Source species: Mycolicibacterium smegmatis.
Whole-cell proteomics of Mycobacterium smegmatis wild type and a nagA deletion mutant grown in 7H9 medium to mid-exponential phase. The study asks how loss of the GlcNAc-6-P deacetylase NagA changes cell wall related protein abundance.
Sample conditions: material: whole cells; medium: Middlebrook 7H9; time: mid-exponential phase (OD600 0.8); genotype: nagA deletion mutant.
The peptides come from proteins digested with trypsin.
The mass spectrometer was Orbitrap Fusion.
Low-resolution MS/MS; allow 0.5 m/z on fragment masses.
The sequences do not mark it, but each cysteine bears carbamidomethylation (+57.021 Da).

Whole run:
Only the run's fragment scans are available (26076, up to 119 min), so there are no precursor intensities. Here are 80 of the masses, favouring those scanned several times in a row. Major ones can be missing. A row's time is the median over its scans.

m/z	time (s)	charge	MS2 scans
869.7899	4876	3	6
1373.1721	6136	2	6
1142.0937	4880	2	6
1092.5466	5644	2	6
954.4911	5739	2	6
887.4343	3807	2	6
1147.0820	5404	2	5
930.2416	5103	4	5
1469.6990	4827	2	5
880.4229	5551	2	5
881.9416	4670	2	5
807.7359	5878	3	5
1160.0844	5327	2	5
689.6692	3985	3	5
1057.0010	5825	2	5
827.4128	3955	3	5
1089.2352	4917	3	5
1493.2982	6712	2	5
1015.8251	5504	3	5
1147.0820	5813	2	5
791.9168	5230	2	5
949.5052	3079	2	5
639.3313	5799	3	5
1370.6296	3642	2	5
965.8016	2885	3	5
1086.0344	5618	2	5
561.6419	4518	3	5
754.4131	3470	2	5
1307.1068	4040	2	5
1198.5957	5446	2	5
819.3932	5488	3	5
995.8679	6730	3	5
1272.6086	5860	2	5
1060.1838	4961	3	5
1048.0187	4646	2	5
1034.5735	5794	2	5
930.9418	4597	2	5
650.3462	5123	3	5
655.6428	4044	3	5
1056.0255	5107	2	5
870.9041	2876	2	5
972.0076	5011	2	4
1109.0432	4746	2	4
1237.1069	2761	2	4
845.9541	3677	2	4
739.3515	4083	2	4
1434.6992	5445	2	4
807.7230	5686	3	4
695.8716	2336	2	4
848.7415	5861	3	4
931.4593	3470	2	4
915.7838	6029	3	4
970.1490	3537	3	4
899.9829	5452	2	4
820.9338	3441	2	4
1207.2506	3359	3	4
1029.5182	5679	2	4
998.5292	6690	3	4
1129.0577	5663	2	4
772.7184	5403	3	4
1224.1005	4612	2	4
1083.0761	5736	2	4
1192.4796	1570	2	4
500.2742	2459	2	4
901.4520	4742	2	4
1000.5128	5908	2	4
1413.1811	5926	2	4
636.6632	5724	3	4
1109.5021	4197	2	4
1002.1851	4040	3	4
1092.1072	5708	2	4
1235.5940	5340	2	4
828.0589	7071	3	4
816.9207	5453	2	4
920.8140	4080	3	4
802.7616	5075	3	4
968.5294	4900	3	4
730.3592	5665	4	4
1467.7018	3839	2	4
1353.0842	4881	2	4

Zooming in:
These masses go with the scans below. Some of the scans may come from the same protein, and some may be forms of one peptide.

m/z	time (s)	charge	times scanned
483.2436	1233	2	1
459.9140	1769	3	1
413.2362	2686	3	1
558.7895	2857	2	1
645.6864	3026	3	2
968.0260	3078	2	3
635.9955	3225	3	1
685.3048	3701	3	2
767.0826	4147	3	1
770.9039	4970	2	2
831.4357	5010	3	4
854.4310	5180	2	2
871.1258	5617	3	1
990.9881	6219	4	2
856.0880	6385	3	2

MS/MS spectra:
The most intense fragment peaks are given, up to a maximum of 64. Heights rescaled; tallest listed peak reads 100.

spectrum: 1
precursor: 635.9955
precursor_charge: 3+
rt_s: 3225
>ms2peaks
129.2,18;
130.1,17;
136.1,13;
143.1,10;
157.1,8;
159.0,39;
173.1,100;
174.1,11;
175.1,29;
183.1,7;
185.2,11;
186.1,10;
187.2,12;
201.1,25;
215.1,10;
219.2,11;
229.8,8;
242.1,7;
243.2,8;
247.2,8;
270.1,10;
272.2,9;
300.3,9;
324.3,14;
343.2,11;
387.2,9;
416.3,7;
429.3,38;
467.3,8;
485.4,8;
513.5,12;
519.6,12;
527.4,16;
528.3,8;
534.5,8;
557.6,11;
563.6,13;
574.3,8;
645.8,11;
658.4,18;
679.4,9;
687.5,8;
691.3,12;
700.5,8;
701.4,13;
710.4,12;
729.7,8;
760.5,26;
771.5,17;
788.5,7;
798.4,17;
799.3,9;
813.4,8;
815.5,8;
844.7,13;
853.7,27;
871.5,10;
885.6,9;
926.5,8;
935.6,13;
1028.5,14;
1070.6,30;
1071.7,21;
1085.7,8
Matched peaks: 157.1 (y1-H2O), 159.0 (imm. W), 173.1 (a2), 175.1 (y1), 183.1 (b2-H2O), 201.1 (b2), 343.2 (y3), 387.2 (b3), 527.4 (y5), 574.3 (b10-H2O^2+), 645.8 (y12^2+), 760.5 (y14^2+), 798.4 (y8), 799.3 (y8 iso1), 853.7 (y15^2+), 935.6 (y9)
Top hit: TVWTQFAHHGVDALPAR (confidence 99%)

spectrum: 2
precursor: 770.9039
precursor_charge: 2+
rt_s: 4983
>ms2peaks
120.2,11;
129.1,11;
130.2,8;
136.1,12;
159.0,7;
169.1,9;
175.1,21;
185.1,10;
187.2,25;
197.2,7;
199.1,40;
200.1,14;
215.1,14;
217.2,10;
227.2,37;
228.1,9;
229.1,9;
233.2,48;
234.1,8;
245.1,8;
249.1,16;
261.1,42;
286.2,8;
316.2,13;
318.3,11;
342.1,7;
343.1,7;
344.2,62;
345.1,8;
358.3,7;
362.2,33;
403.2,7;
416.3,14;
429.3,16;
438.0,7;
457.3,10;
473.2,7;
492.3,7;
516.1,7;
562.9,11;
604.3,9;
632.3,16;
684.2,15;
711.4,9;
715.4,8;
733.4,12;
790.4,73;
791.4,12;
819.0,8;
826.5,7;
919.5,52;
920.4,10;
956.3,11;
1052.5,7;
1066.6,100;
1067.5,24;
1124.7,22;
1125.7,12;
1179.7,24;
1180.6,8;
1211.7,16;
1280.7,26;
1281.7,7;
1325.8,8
Matched peaks: 120.2 (imm. F), 175.1 (y1), 233.2 (a2), 261.1 (b2), 286.2 (y2-NH3), 344.2 (b3-H2O), 358.3 (y6-H2O^2+), 362.2 (b3), 416.3 (y3), 457.3 (b4-H2O), 604.3 (b5-H2O), 632.3 (y5), 715.4 (y6-H2O), 733.4 (y6), 790.4 (y7), 791.4 (y7 iso1), 919.5 (y8), 920.4 (y8 iso1), 1066.6 (y9), 1067.5 (y9 iso1), 1179.7 (y10), 1180.6 (y10 iso1), 1280.7 (y11), 1281.7 (y11 iso1)
Top hit: IFTIFEGTSEIQR (confidence 99%)

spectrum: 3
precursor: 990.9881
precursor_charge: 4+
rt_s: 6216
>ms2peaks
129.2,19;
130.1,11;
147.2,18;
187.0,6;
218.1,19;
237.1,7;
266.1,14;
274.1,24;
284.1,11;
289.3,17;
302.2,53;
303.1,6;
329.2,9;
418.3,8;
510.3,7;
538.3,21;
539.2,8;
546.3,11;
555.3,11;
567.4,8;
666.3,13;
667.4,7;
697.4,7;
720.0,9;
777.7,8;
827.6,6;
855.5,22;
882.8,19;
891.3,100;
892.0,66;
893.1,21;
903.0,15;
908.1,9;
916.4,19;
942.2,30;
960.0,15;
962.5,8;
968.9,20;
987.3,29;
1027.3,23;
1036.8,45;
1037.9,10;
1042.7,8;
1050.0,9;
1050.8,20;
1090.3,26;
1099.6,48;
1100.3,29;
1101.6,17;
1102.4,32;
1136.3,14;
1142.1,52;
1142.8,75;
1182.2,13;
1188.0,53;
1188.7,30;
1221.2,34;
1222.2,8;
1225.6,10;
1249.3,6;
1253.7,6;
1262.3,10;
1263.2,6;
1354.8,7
Matched peaks: 129.2 (y1-H2O), 147.2 (y1), 218.1 (y2), 274.1 (a2), 284.1 (b2-H2O), 289.3 (y3), 302.2 (b2), 418.3 (y4), 510.3 (a4), 538.3 (b4), 539.2 (b4 iso1), 546.3 (y5), 666.3 (b5), 667.4 (b5 iso1), 720.0 (b12^2+), 827.6 (y14^2+), 855.5 (y8), 908.1 (b23^3+), 942.2 (b24^3+), 960.0 (y25^3+), 1042.7 (y17^2+), 1090.3 (b19^2+), 1099.6 (y29^3+), 1101.6 (b28^3+), 1142.1 (y30^3+), 1142.8 (y19^2+), 1188.0 (y31^3+), 1262.3 (y22^2+)
Top hit: DWVHQFAAEVVRPAAAEWDEREETPWPVIQEAAK (confidence 99%)

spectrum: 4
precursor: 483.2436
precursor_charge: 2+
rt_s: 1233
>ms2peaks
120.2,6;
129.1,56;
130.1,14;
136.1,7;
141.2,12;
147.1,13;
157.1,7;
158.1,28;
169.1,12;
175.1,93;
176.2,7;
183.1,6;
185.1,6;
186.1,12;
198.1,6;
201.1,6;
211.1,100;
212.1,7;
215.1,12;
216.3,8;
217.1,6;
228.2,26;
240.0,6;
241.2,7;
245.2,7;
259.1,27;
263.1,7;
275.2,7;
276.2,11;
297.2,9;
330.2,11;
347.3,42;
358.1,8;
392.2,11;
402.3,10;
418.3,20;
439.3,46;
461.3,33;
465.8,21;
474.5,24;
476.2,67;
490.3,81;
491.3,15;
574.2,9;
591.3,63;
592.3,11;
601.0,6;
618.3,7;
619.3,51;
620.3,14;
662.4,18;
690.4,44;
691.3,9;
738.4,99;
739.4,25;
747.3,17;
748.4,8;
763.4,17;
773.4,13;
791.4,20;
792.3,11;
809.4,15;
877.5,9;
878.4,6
Matched peaks: 120.2 (imm. F), 157.1 (y1-H2O), 158.1 (y1-NH3), 175.1 (y1), 211.1 (b2-NH3), 228.2 (b2), 276.2 (y2), 330.2 (y3-NH3), 347.3 (y3 or a3), 474.5 (prec-H2O^2+), 476.2 (y4), 490.3 (b4), 491.3 (b4 iso1), 591.3 (y5), 592.3 (y5 iso1), 619.3 (b5), 620.3 (b5 iso1), 662.4 (a6), 690.4 (b6), 691.3 (b6 iso1), 738.4 (y6), 739.4 (y6 iso1), 763.4 (a7), 773.4 (b7-H2O), 791.4 (b7), 792.3 (b7 iso1), 877.5 (y7-NH3), 878.4 (y7-NH3 iso1)
Top hit: ARFDEATR (confidence 99%)

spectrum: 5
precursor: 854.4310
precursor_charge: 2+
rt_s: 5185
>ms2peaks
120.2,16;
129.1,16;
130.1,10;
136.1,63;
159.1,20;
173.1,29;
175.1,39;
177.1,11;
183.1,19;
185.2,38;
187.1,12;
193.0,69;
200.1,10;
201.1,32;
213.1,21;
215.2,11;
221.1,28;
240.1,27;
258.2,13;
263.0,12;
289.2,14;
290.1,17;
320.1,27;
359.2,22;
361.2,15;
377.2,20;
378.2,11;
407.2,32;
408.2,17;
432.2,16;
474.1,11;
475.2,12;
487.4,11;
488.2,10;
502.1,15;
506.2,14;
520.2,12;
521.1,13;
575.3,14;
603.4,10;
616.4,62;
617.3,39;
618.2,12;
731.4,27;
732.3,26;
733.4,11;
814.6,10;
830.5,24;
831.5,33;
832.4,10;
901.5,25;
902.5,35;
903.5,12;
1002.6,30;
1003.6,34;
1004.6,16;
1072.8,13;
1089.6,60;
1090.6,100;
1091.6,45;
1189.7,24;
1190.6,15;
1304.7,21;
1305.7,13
Matched peaks: 120.2 (imm. F), 173.1 (a2), 175.1 (y1), 183.1 (b2-H2O), 201.1 (b2), 240.1 (b3-H2O), 258.2 (b3), 359.2 (y3), 377.2 (a4), 502.1 (b5-H2O), 520.2 (b5), 616.4 (y6), 731.4 (y7), 830.5 (y8), 901.5 (y9), 1002.6 (y10), 1089.6 (y11)
Top hit: LSGFDVSTAVDGAEALR (confidence 99%)

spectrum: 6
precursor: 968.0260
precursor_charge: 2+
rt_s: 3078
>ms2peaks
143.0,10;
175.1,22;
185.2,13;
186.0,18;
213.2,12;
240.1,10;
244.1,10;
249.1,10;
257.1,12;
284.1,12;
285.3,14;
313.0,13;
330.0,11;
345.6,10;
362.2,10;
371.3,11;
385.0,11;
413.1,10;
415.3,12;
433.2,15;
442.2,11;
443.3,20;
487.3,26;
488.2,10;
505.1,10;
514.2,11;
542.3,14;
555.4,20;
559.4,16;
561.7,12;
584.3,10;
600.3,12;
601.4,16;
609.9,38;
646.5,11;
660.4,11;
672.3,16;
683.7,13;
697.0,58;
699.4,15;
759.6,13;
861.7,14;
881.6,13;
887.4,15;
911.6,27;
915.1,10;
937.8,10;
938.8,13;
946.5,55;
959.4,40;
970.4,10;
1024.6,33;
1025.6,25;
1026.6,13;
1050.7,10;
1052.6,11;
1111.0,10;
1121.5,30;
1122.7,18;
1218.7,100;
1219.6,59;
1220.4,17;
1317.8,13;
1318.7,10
Matched peaks: 186.0 (b2), 240.1 (b3-NH3), 257.1 (b3), 442.2 (y4-H2O), 487.3 (b5-H2O), 542.3 (y5-NH3), 559.4 (y5), 600.3 (b6-H2O), 601.4 (b6-NH3), 609.9 (y12^2+), 672.3 (y6), 699.4 (b7-H2O), 911.6 (b9), 959.4 (prec-H2O^2+), 1024.6 (y10), 1025.6 (y10 iso1), 1052.6 (b11-NH3), 1121.5 (y11), 1218.7 (y12), 1219.6 (y12 iso1), 1317.8 (y13), 1318.7 (y13 iso1)
Top hit: GQATFIVPPGTHGLVQGQK (confidence 99%)

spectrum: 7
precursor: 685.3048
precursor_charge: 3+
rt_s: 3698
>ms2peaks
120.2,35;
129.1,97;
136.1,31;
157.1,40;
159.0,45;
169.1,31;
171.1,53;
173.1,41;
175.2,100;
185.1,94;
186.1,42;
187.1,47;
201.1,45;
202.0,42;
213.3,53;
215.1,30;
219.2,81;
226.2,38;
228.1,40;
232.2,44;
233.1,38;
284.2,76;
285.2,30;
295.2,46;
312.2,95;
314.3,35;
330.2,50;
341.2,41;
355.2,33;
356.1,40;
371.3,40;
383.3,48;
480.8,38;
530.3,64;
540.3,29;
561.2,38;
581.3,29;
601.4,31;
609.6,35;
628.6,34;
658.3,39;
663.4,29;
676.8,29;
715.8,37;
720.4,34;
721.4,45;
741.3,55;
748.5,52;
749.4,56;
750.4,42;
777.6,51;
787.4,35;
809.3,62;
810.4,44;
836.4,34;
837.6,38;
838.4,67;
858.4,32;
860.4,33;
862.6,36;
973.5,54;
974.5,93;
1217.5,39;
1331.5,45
Matched peaks: 120.2 (imm. F), 129.1 (b2), 175.2 (y1), 215.1 (a3), 312.2 (y2), 330.2 (b4), 383.3 (y3), 530.3 (y4), 609.6 (y10^2+), 658.3 (y5), 715.8 (y12^2+), 787.4 (y6), 836.4 (b15^2+), 858.4 (y7), 973.5 (y8), 1217.5 (y10), 1331.5 (y11)
Top hit: GANSFFVNDEDAEQFAHR (confidence 99%)

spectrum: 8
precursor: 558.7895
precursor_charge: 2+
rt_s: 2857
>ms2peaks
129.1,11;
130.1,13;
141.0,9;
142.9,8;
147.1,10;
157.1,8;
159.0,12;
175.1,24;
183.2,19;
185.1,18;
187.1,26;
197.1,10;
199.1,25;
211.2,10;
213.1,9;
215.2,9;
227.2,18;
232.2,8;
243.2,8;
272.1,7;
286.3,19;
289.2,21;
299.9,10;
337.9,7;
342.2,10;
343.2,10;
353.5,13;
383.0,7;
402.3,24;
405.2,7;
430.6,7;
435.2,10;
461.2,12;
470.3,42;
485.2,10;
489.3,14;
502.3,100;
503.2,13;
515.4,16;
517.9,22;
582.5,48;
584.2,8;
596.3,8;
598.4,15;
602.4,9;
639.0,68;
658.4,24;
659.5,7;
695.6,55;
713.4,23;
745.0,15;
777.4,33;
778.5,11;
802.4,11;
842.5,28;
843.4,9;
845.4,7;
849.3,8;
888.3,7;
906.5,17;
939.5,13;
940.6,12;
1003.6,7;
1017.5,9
Matched peaks: 157.1 (y1-H2O), 175.1 (y1), 183.2 (a2), 211.2 (b2), 215.2 (y2-NH3), 232.2 (y2), 272.1 (y3-NH3), 289.2 (y3), 402.3 (y4), 502.3 (y9^2+), 515.4 (y5), 584.2 (b5-H2O), 602.4 (b5), 777.4 (y7), 778.5 (y7 iso1), 906.5 (y8), 1003.6 (y9)
Top hit: LPEDM(+15.99)ILGGR (confidence 99%)

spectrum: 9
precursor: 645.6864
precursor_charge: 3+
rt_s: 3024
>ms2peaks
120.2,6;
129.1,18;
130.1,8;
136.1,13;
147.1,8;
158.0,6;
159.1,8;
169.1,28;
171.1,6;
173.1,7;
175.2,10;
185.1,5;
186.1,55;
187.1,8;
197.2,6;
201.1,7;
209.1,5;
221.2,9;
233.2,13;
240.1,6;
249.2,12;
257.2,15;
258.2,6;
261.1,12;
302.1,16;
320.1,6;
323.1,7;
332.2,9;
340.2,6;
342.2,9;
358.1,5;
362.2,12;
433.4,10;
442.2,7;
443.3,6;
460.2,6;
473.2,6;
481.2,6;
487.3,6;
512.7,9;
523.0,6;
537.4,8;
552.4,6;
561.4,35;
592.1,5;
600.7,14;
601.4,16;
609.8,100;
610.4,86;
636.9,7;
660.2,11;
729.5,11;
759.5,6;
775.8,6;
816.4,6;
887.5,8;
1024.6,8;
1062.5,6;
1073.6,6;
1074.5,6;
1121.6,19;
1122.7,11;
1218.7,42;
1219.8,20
The same neutral mass as scan 6, in a different charge state. The peaks in common include that scan's b2, b3, y10, y11, y12 and y12^2+.
Matched peaks: 120.2 (imm. F), 129.1 (y1-H2O or b3^2+), 147.1 (y1), 158.0 (a2), 169.1 (b2-NH3), 186.1 (b2), 240.1 (b3-NH3), 257.2 (b3), 332.2 (y3), 340.2 (b4-H2O), 358.1 (b4), 442.2 (y4-H2O), 460.2 (y4), 487.3 (b5-H2O), 512.7 (y10^2+), 552.4 (y11-H2O^2+), 561.4 (y11^2+), 609.8 (y12^2+), 729.5 (y7), 1024.6 (y10), 1121.6 (y11), 1122.7 (y11 iso1), 1218.7 (y12), 1219.8 (y12 iso1)
Top hit: GQATFIVPPGTHGLVQGQK (confidence 99%)

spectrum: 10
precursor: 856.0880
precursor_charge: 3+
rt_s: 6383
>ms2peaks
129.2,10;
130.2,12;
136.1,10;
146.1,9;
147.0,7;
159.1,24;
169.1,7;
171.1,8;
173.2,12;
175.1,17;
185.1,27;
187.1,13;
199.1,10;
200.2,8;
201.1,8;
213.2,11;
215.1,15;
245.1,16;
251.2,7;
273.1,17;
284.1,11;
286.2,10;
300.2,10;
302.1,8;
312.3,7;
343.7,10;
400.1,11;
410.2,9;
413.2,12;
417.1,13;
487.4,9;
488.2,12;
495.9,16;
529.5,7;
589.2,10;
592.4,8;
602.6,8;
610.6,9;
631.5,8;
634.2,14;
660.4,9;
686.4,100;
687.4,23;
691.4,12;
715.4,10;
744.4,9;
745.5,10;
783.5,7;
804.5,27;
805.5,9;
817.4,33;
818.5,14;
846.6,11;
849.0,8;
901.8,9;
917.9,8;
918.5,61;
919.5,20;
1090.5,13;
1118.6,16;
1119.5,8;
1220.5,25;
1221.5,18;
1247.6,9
Matched peaks: 159.1 (imm. W), 169.1 (b2-NH3), 175.1 (y1), 273.1 (a3), 284.1 (b3-NH3), 343.7 (y6^2+), 488.2 (y4), 495.9 (b9^2+), 589.2 (y5), 610.6 (b11^2+), 634.2 (b6), 660.4 (b12^2+), 686.4 (y6), 687.4 (y6 iso1), 691.4 (b7), 804.5 (b8), 805.5 (b8 iso1), 817.4 (y7), 818.5 (y7 iso1), 918.5 (y8), 919.5 (y8 iso1), 1090.5 (b20^2+), 1118.6 (y10), 1119.5 (y10 iso1), 1220.5 (b11), 1221.5 (b11 iso1), 1247.6 (y11)
Top hit: KGDGFEGLWDDVESITMPTTLVR (confidence 99%)

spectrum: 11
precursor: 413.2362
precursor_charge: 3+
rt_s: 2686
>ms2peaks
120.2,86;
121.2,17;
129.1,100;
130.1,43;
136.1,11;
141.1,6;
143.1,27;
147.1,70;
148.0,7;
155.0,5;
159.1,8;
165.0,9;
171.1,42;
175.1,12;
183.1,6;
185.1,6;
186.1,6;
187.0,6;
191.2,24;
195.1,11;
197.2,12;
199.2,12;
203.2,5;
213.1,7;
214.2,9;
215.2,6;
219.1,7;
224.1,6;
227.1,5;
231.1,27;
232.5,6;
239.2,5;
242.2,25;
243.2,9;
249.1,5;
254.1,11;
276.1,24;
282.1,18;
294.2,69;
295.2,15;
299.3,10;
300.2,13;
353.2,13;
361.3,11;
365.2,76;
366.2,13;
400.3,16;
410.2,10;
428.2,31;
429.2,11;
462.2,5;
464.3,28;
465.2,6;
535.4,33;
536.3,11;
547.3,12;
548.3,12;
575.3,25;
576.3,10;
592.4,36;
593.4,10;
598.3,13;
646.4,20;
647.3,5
Matched peaks: 120.2 (imm. F), 129.1 (y1-H2O), 147.1 (y1), 183.1 (y3^2+), 214.2 (a2), 224.1 (b2-H2O), 242.2 (b2), 276.1 (y2-H2O), 294.2 (y2), 299.3 (b3), 365.2 (y3), 366.2 (y3 iso1), 410.2 (b4-H2O), 428.2 (b4), 429.2 (b4 iso1), 464.3 (y4), 465.2 (y4 iso1), 535.4 (y5), 536.3 (y5 iso1), 575.3 (b5), 576.3 (b5 iso1), 646.4 (y6-NH3), 647.3 (y6-NH3 iso1)
Top hit: KIGEFQAVAFK (confidence 99%)

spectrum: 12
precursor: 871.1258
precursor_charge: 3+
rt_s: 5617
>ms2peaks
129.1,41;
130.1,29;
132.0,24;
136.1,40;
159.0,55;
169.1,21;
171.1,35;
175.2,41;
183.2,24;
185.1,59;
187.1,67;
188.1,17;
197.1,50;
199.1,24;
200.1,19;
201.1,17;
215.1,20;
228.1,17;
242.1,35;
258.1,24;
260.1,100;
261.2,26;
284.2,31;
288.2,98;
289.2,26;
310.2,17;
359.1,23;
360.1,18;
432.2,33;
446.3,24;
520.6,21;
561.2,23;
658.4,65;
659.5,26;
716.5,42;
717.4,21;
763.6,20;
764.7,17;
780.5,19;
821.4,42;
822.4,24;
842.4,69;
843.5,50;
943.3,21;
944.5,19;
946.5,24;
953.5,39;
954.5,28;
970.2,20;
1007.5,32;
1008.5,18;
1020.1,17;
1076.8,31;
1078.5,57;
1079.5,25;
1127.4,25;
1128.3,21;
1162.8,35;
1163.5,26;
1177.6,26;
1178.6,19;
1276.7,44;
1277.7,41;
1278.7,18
Matched peaks: 136.1 (imm. Y), 159.0 (imm. W), 175.2 (y1), 260.1 (a2), 288.2 (b2), 359.1 (b3), 432.2 (y4), 561.2 (y5), 658.4 (y6), 659.5 (y6 iso1), 821.4 (y7), 822.4 (y7 iso1), 1007.5 (y9), 1008.5 (y9 iso1), 1076.8 (y21^2+), 1078.5 (y10), 1079.5 (y10 iso1), 1127.4 (y22^2+), 1162.8 (y23^2+), 1177.6 (y11), 1178.6 (y11 iso1), 1276.7 (y12), 1277.7 (y12 iso1)
Top hit: TWATNGGIANVHIVVASVYPELGSR (confidence 99%)

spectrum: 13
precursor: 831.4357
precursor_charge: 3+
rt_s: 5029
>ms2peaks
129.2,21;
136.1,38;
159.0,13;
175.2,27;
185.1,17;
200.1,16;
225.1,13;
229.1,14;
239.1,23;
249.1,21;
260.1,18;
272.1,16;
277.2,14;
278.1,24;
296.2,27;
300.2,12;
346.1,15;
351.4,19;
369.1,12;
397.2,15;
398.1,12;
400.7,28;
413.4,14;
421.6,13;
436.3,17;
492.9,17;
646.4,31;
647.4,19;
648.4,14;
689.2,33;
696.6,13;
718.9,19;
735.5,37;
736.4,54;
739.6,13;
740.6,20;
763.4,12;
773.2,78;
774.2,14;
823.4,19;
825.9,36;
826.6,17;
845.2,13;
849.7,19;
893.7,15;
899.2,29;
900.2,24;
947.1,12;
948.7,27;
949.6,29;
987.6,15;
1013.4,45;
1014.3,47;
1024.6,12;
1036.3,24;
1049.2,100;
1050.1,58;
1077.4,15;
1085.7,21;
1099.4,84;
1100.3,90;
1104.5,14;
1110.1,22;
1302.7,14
Matched peaks: 159.0 (b2), 175.2 (y1), 272.1 (y3-NH3), 278.1 (b3-H2O), 296.2 (b3), 397.2 (b4), 646.4 (y6), 735.5 (y13^2+), 825.9 (prec-H2O^3+), 849.7 (y15^2+), 899.2 (y16^2+), 948.7 (y17^2+), 987.6 (y9), 1013.4 (y18^2+), 1099.4 (y20^2+), 1100.3 (y10)
Top hit: ASHTAEVVLDNVRLPEDMILGGR (confidence 99%)

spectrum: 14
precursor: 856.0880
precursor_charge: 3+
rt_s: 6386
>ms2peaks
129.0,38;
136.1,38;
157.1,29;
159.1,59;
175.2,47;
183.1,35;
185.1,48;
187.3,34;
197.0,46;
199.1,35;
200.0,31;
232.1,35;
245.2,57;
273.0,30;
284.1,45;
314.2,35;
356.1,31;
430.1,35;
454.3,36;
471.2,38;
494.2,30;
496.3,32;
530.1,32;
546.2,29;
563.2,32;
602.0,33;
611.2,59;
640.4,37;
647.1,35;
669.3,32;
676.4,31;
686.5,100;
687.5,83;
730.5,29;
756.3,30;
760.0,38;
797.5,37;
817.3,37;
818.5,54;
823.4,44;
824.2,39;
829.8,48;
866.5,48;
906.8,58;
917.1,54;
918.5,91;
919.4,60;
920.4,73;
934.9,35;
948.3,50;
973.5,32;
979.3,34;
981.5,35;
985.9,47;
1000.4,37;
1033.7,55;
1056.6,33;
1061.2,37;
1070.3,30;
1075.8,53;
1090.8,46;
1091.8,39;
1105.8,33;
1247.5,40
Same precursor as scan 10 and at about the same time. The peaks in common include scan 10's b20^2+, y1, y6, y7, y8 and y11.
Matched peaks: 157.1 (y1-H2O), 159.1 (imm. W), 175.2 (y1), 273.0 (a3), 611.2 (b11^2+), 686.5 (y6), 817.3 (y7), 918.5 (y8), 919.4 (y8 iso1), 1090.8 (b20^2+), 1247.5 (y11)
Top hit: KGDGFEGLWDDVESITMPTTLVR (confidence 90%)

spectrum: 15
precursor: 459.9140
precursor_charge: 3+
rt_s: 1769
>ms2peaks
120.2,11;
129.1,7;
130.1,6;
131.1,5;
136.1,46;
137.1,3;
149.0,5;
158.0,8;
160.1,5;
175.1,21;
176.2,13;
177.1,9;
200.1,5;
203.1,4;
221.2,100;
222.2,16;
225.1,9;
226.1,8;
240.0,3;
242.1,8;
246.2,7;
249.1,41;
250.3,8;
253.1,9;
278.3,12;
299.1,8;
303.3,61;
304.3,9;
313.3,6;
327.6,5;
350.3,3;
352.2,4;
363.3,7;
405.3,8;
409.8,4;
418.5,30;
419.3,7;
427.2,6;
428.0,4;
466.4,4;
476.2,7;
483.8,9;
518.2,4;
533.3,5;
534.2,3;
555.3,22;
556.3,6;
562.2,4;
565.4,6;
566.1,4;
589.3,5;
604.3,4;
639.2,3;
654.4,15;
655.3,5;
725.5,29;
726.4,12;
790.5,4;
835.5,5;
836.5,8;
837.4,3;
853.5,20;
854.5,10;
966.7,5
Matched peaks: 120.2 (imm. F), 136.1 (imm. Y), 175.1 (y1), 221.2 (a2), 249.1 (b2), 278.3 (y4^2+), 303.3 (y2), 418.5 (y3 or y7-H2O^2+), 427.2 (y7^2+), 483.8 (y8^2+), 555.3 (y4), 556.3 (y4 iso1), 565.4 (y9^2+), 654.4 (y5), 655.3 (y5 iso1), 725.5 (y6), 726.4 (y6 iso1), 835.5 (y7-H2O), 836.5 (y7-NH3), 837.4 (y7-NH3 iso1), 853.5 (y7), 854.5 (y7 iso1), 966.7 (y8)
Top hit: TFYLQAVHDKR (confidence 99%)

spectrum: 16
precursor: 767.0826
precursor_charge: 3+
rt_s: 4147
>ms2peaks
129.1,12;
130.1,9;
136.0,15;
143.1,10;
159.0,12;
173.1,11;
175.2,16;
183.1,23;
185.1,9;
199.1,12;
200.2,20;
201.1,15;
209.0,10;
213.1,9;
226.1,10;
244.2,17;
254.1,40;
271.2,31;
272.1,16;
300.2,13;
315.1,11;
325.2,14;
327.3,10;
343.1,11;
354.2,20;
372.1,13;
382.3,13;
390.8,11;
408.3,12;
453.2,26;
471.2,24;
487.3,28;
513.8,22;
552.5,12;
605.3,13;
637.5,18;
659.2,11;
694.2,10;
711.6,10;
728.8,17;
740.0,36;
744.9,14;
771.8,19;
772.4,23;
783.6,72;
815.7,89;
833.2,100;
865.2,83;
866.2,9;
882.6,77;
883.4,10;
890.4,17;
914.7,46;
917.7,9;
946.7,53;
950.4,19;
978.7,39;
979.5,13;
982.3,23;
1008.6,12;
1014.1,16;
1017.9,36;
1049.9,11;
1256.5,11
Matched peaks: 159.0 (imm. W), 173.1 (y2), 200.2 (a2), 254.1 (y3-H2O), 315.1 (a3), 325.2 (b3-H2O), 343.1 (b3), 453.2 (b4-H2O), 471.2 (b4), 487.3 (y6), 694.2 (b12^2+)
Top hit: KVDQIWLFAVEGVEVVGASVPG (confidence 90%); or VTAAGAVVSGVIPM(+15.99)VDRGDIAAGR isolated at M+1 (confidence 5%)
The fragments do not clearly separate these candidates.

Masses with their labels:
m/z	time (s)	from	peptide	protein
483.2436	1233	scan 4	ARFDEATR	Acyl-CoA dehydrogenase (A0QPV4)
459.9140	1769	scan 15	TFYLQAVHDKR	DUF3090 domain-containing protein (I7G4K0)
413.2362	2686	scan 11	KIGEFQAVAFK	Acyl-CoA dehydrogenase (A0QPV4)
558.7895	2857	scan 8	LPEDM(+15.99)ILGGR	Acyl-CoA dehydrogenase (A0QPV4)
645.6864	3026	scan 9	GQATFIVPPGTHGLVQGQK	Acyl-CoA dehydrogenase (A0QPV4)
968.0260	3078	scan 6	GQATFIVPPGTHGLVQGQK	Acyl-CoA dehydrogenase (A0QPV4)
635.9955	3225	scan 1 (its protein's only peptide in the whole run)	TVWTQFAHHGVDALPAR	Carboxylic ester hydrolase (I7GGB1) (rests on one peptide)
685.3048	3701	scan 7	GANSFFVNDEDAEQFAHR	Hydrolase (A0R7G7)
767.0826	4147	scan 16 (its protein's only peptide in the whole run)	KVDQIWLFAVEGVEVVGASVPG	Arabinose-proton symporter (A0QTY0) (rests on one peptide)
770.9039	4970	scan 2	IFTIFEGTSEIQR	Acyl-CoA dehydrogenase (A0QPV4)
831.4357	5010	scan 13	ASHTAEVVLDNVRLPEDMILGGR	Acyl-CoA dehydrogenase (A0QPV4)
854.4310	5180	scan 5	LSGFDVSTAVDGAEALR	prrA
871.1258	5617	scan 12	TWATNGGIANVHIVVASVYPELGSR	Acyl-CoA dehydrogenase (A0QPV4)
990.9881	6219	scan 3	DWVHQFAAEVVRPAAAEWDEREETPWPVIQEAAK	Acyl-CoA dehydrogenase (A0QPV4)
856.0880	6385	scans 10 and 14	KGDGFEGLWDDVESITMPTTLVR	Hydrolase (A0R7G7)

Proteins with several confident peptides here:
- Scans 2, 3, 4, 6, 8, 9, 11, 12 and 13: 8 peptides of Acyl-CoA dehydrogenase (MSMEG_0531, A0QPV4). These scans cover residues 16-49, 144-151, 160-203, 211-233, 293-303 and 378-390 of its 403 residues.
- Scans 7, 10 and 14: 2 peptides of Hydrolase (MSMEG_6906, A0R7G7). These scans cover residues 227-267 of its 304 residues.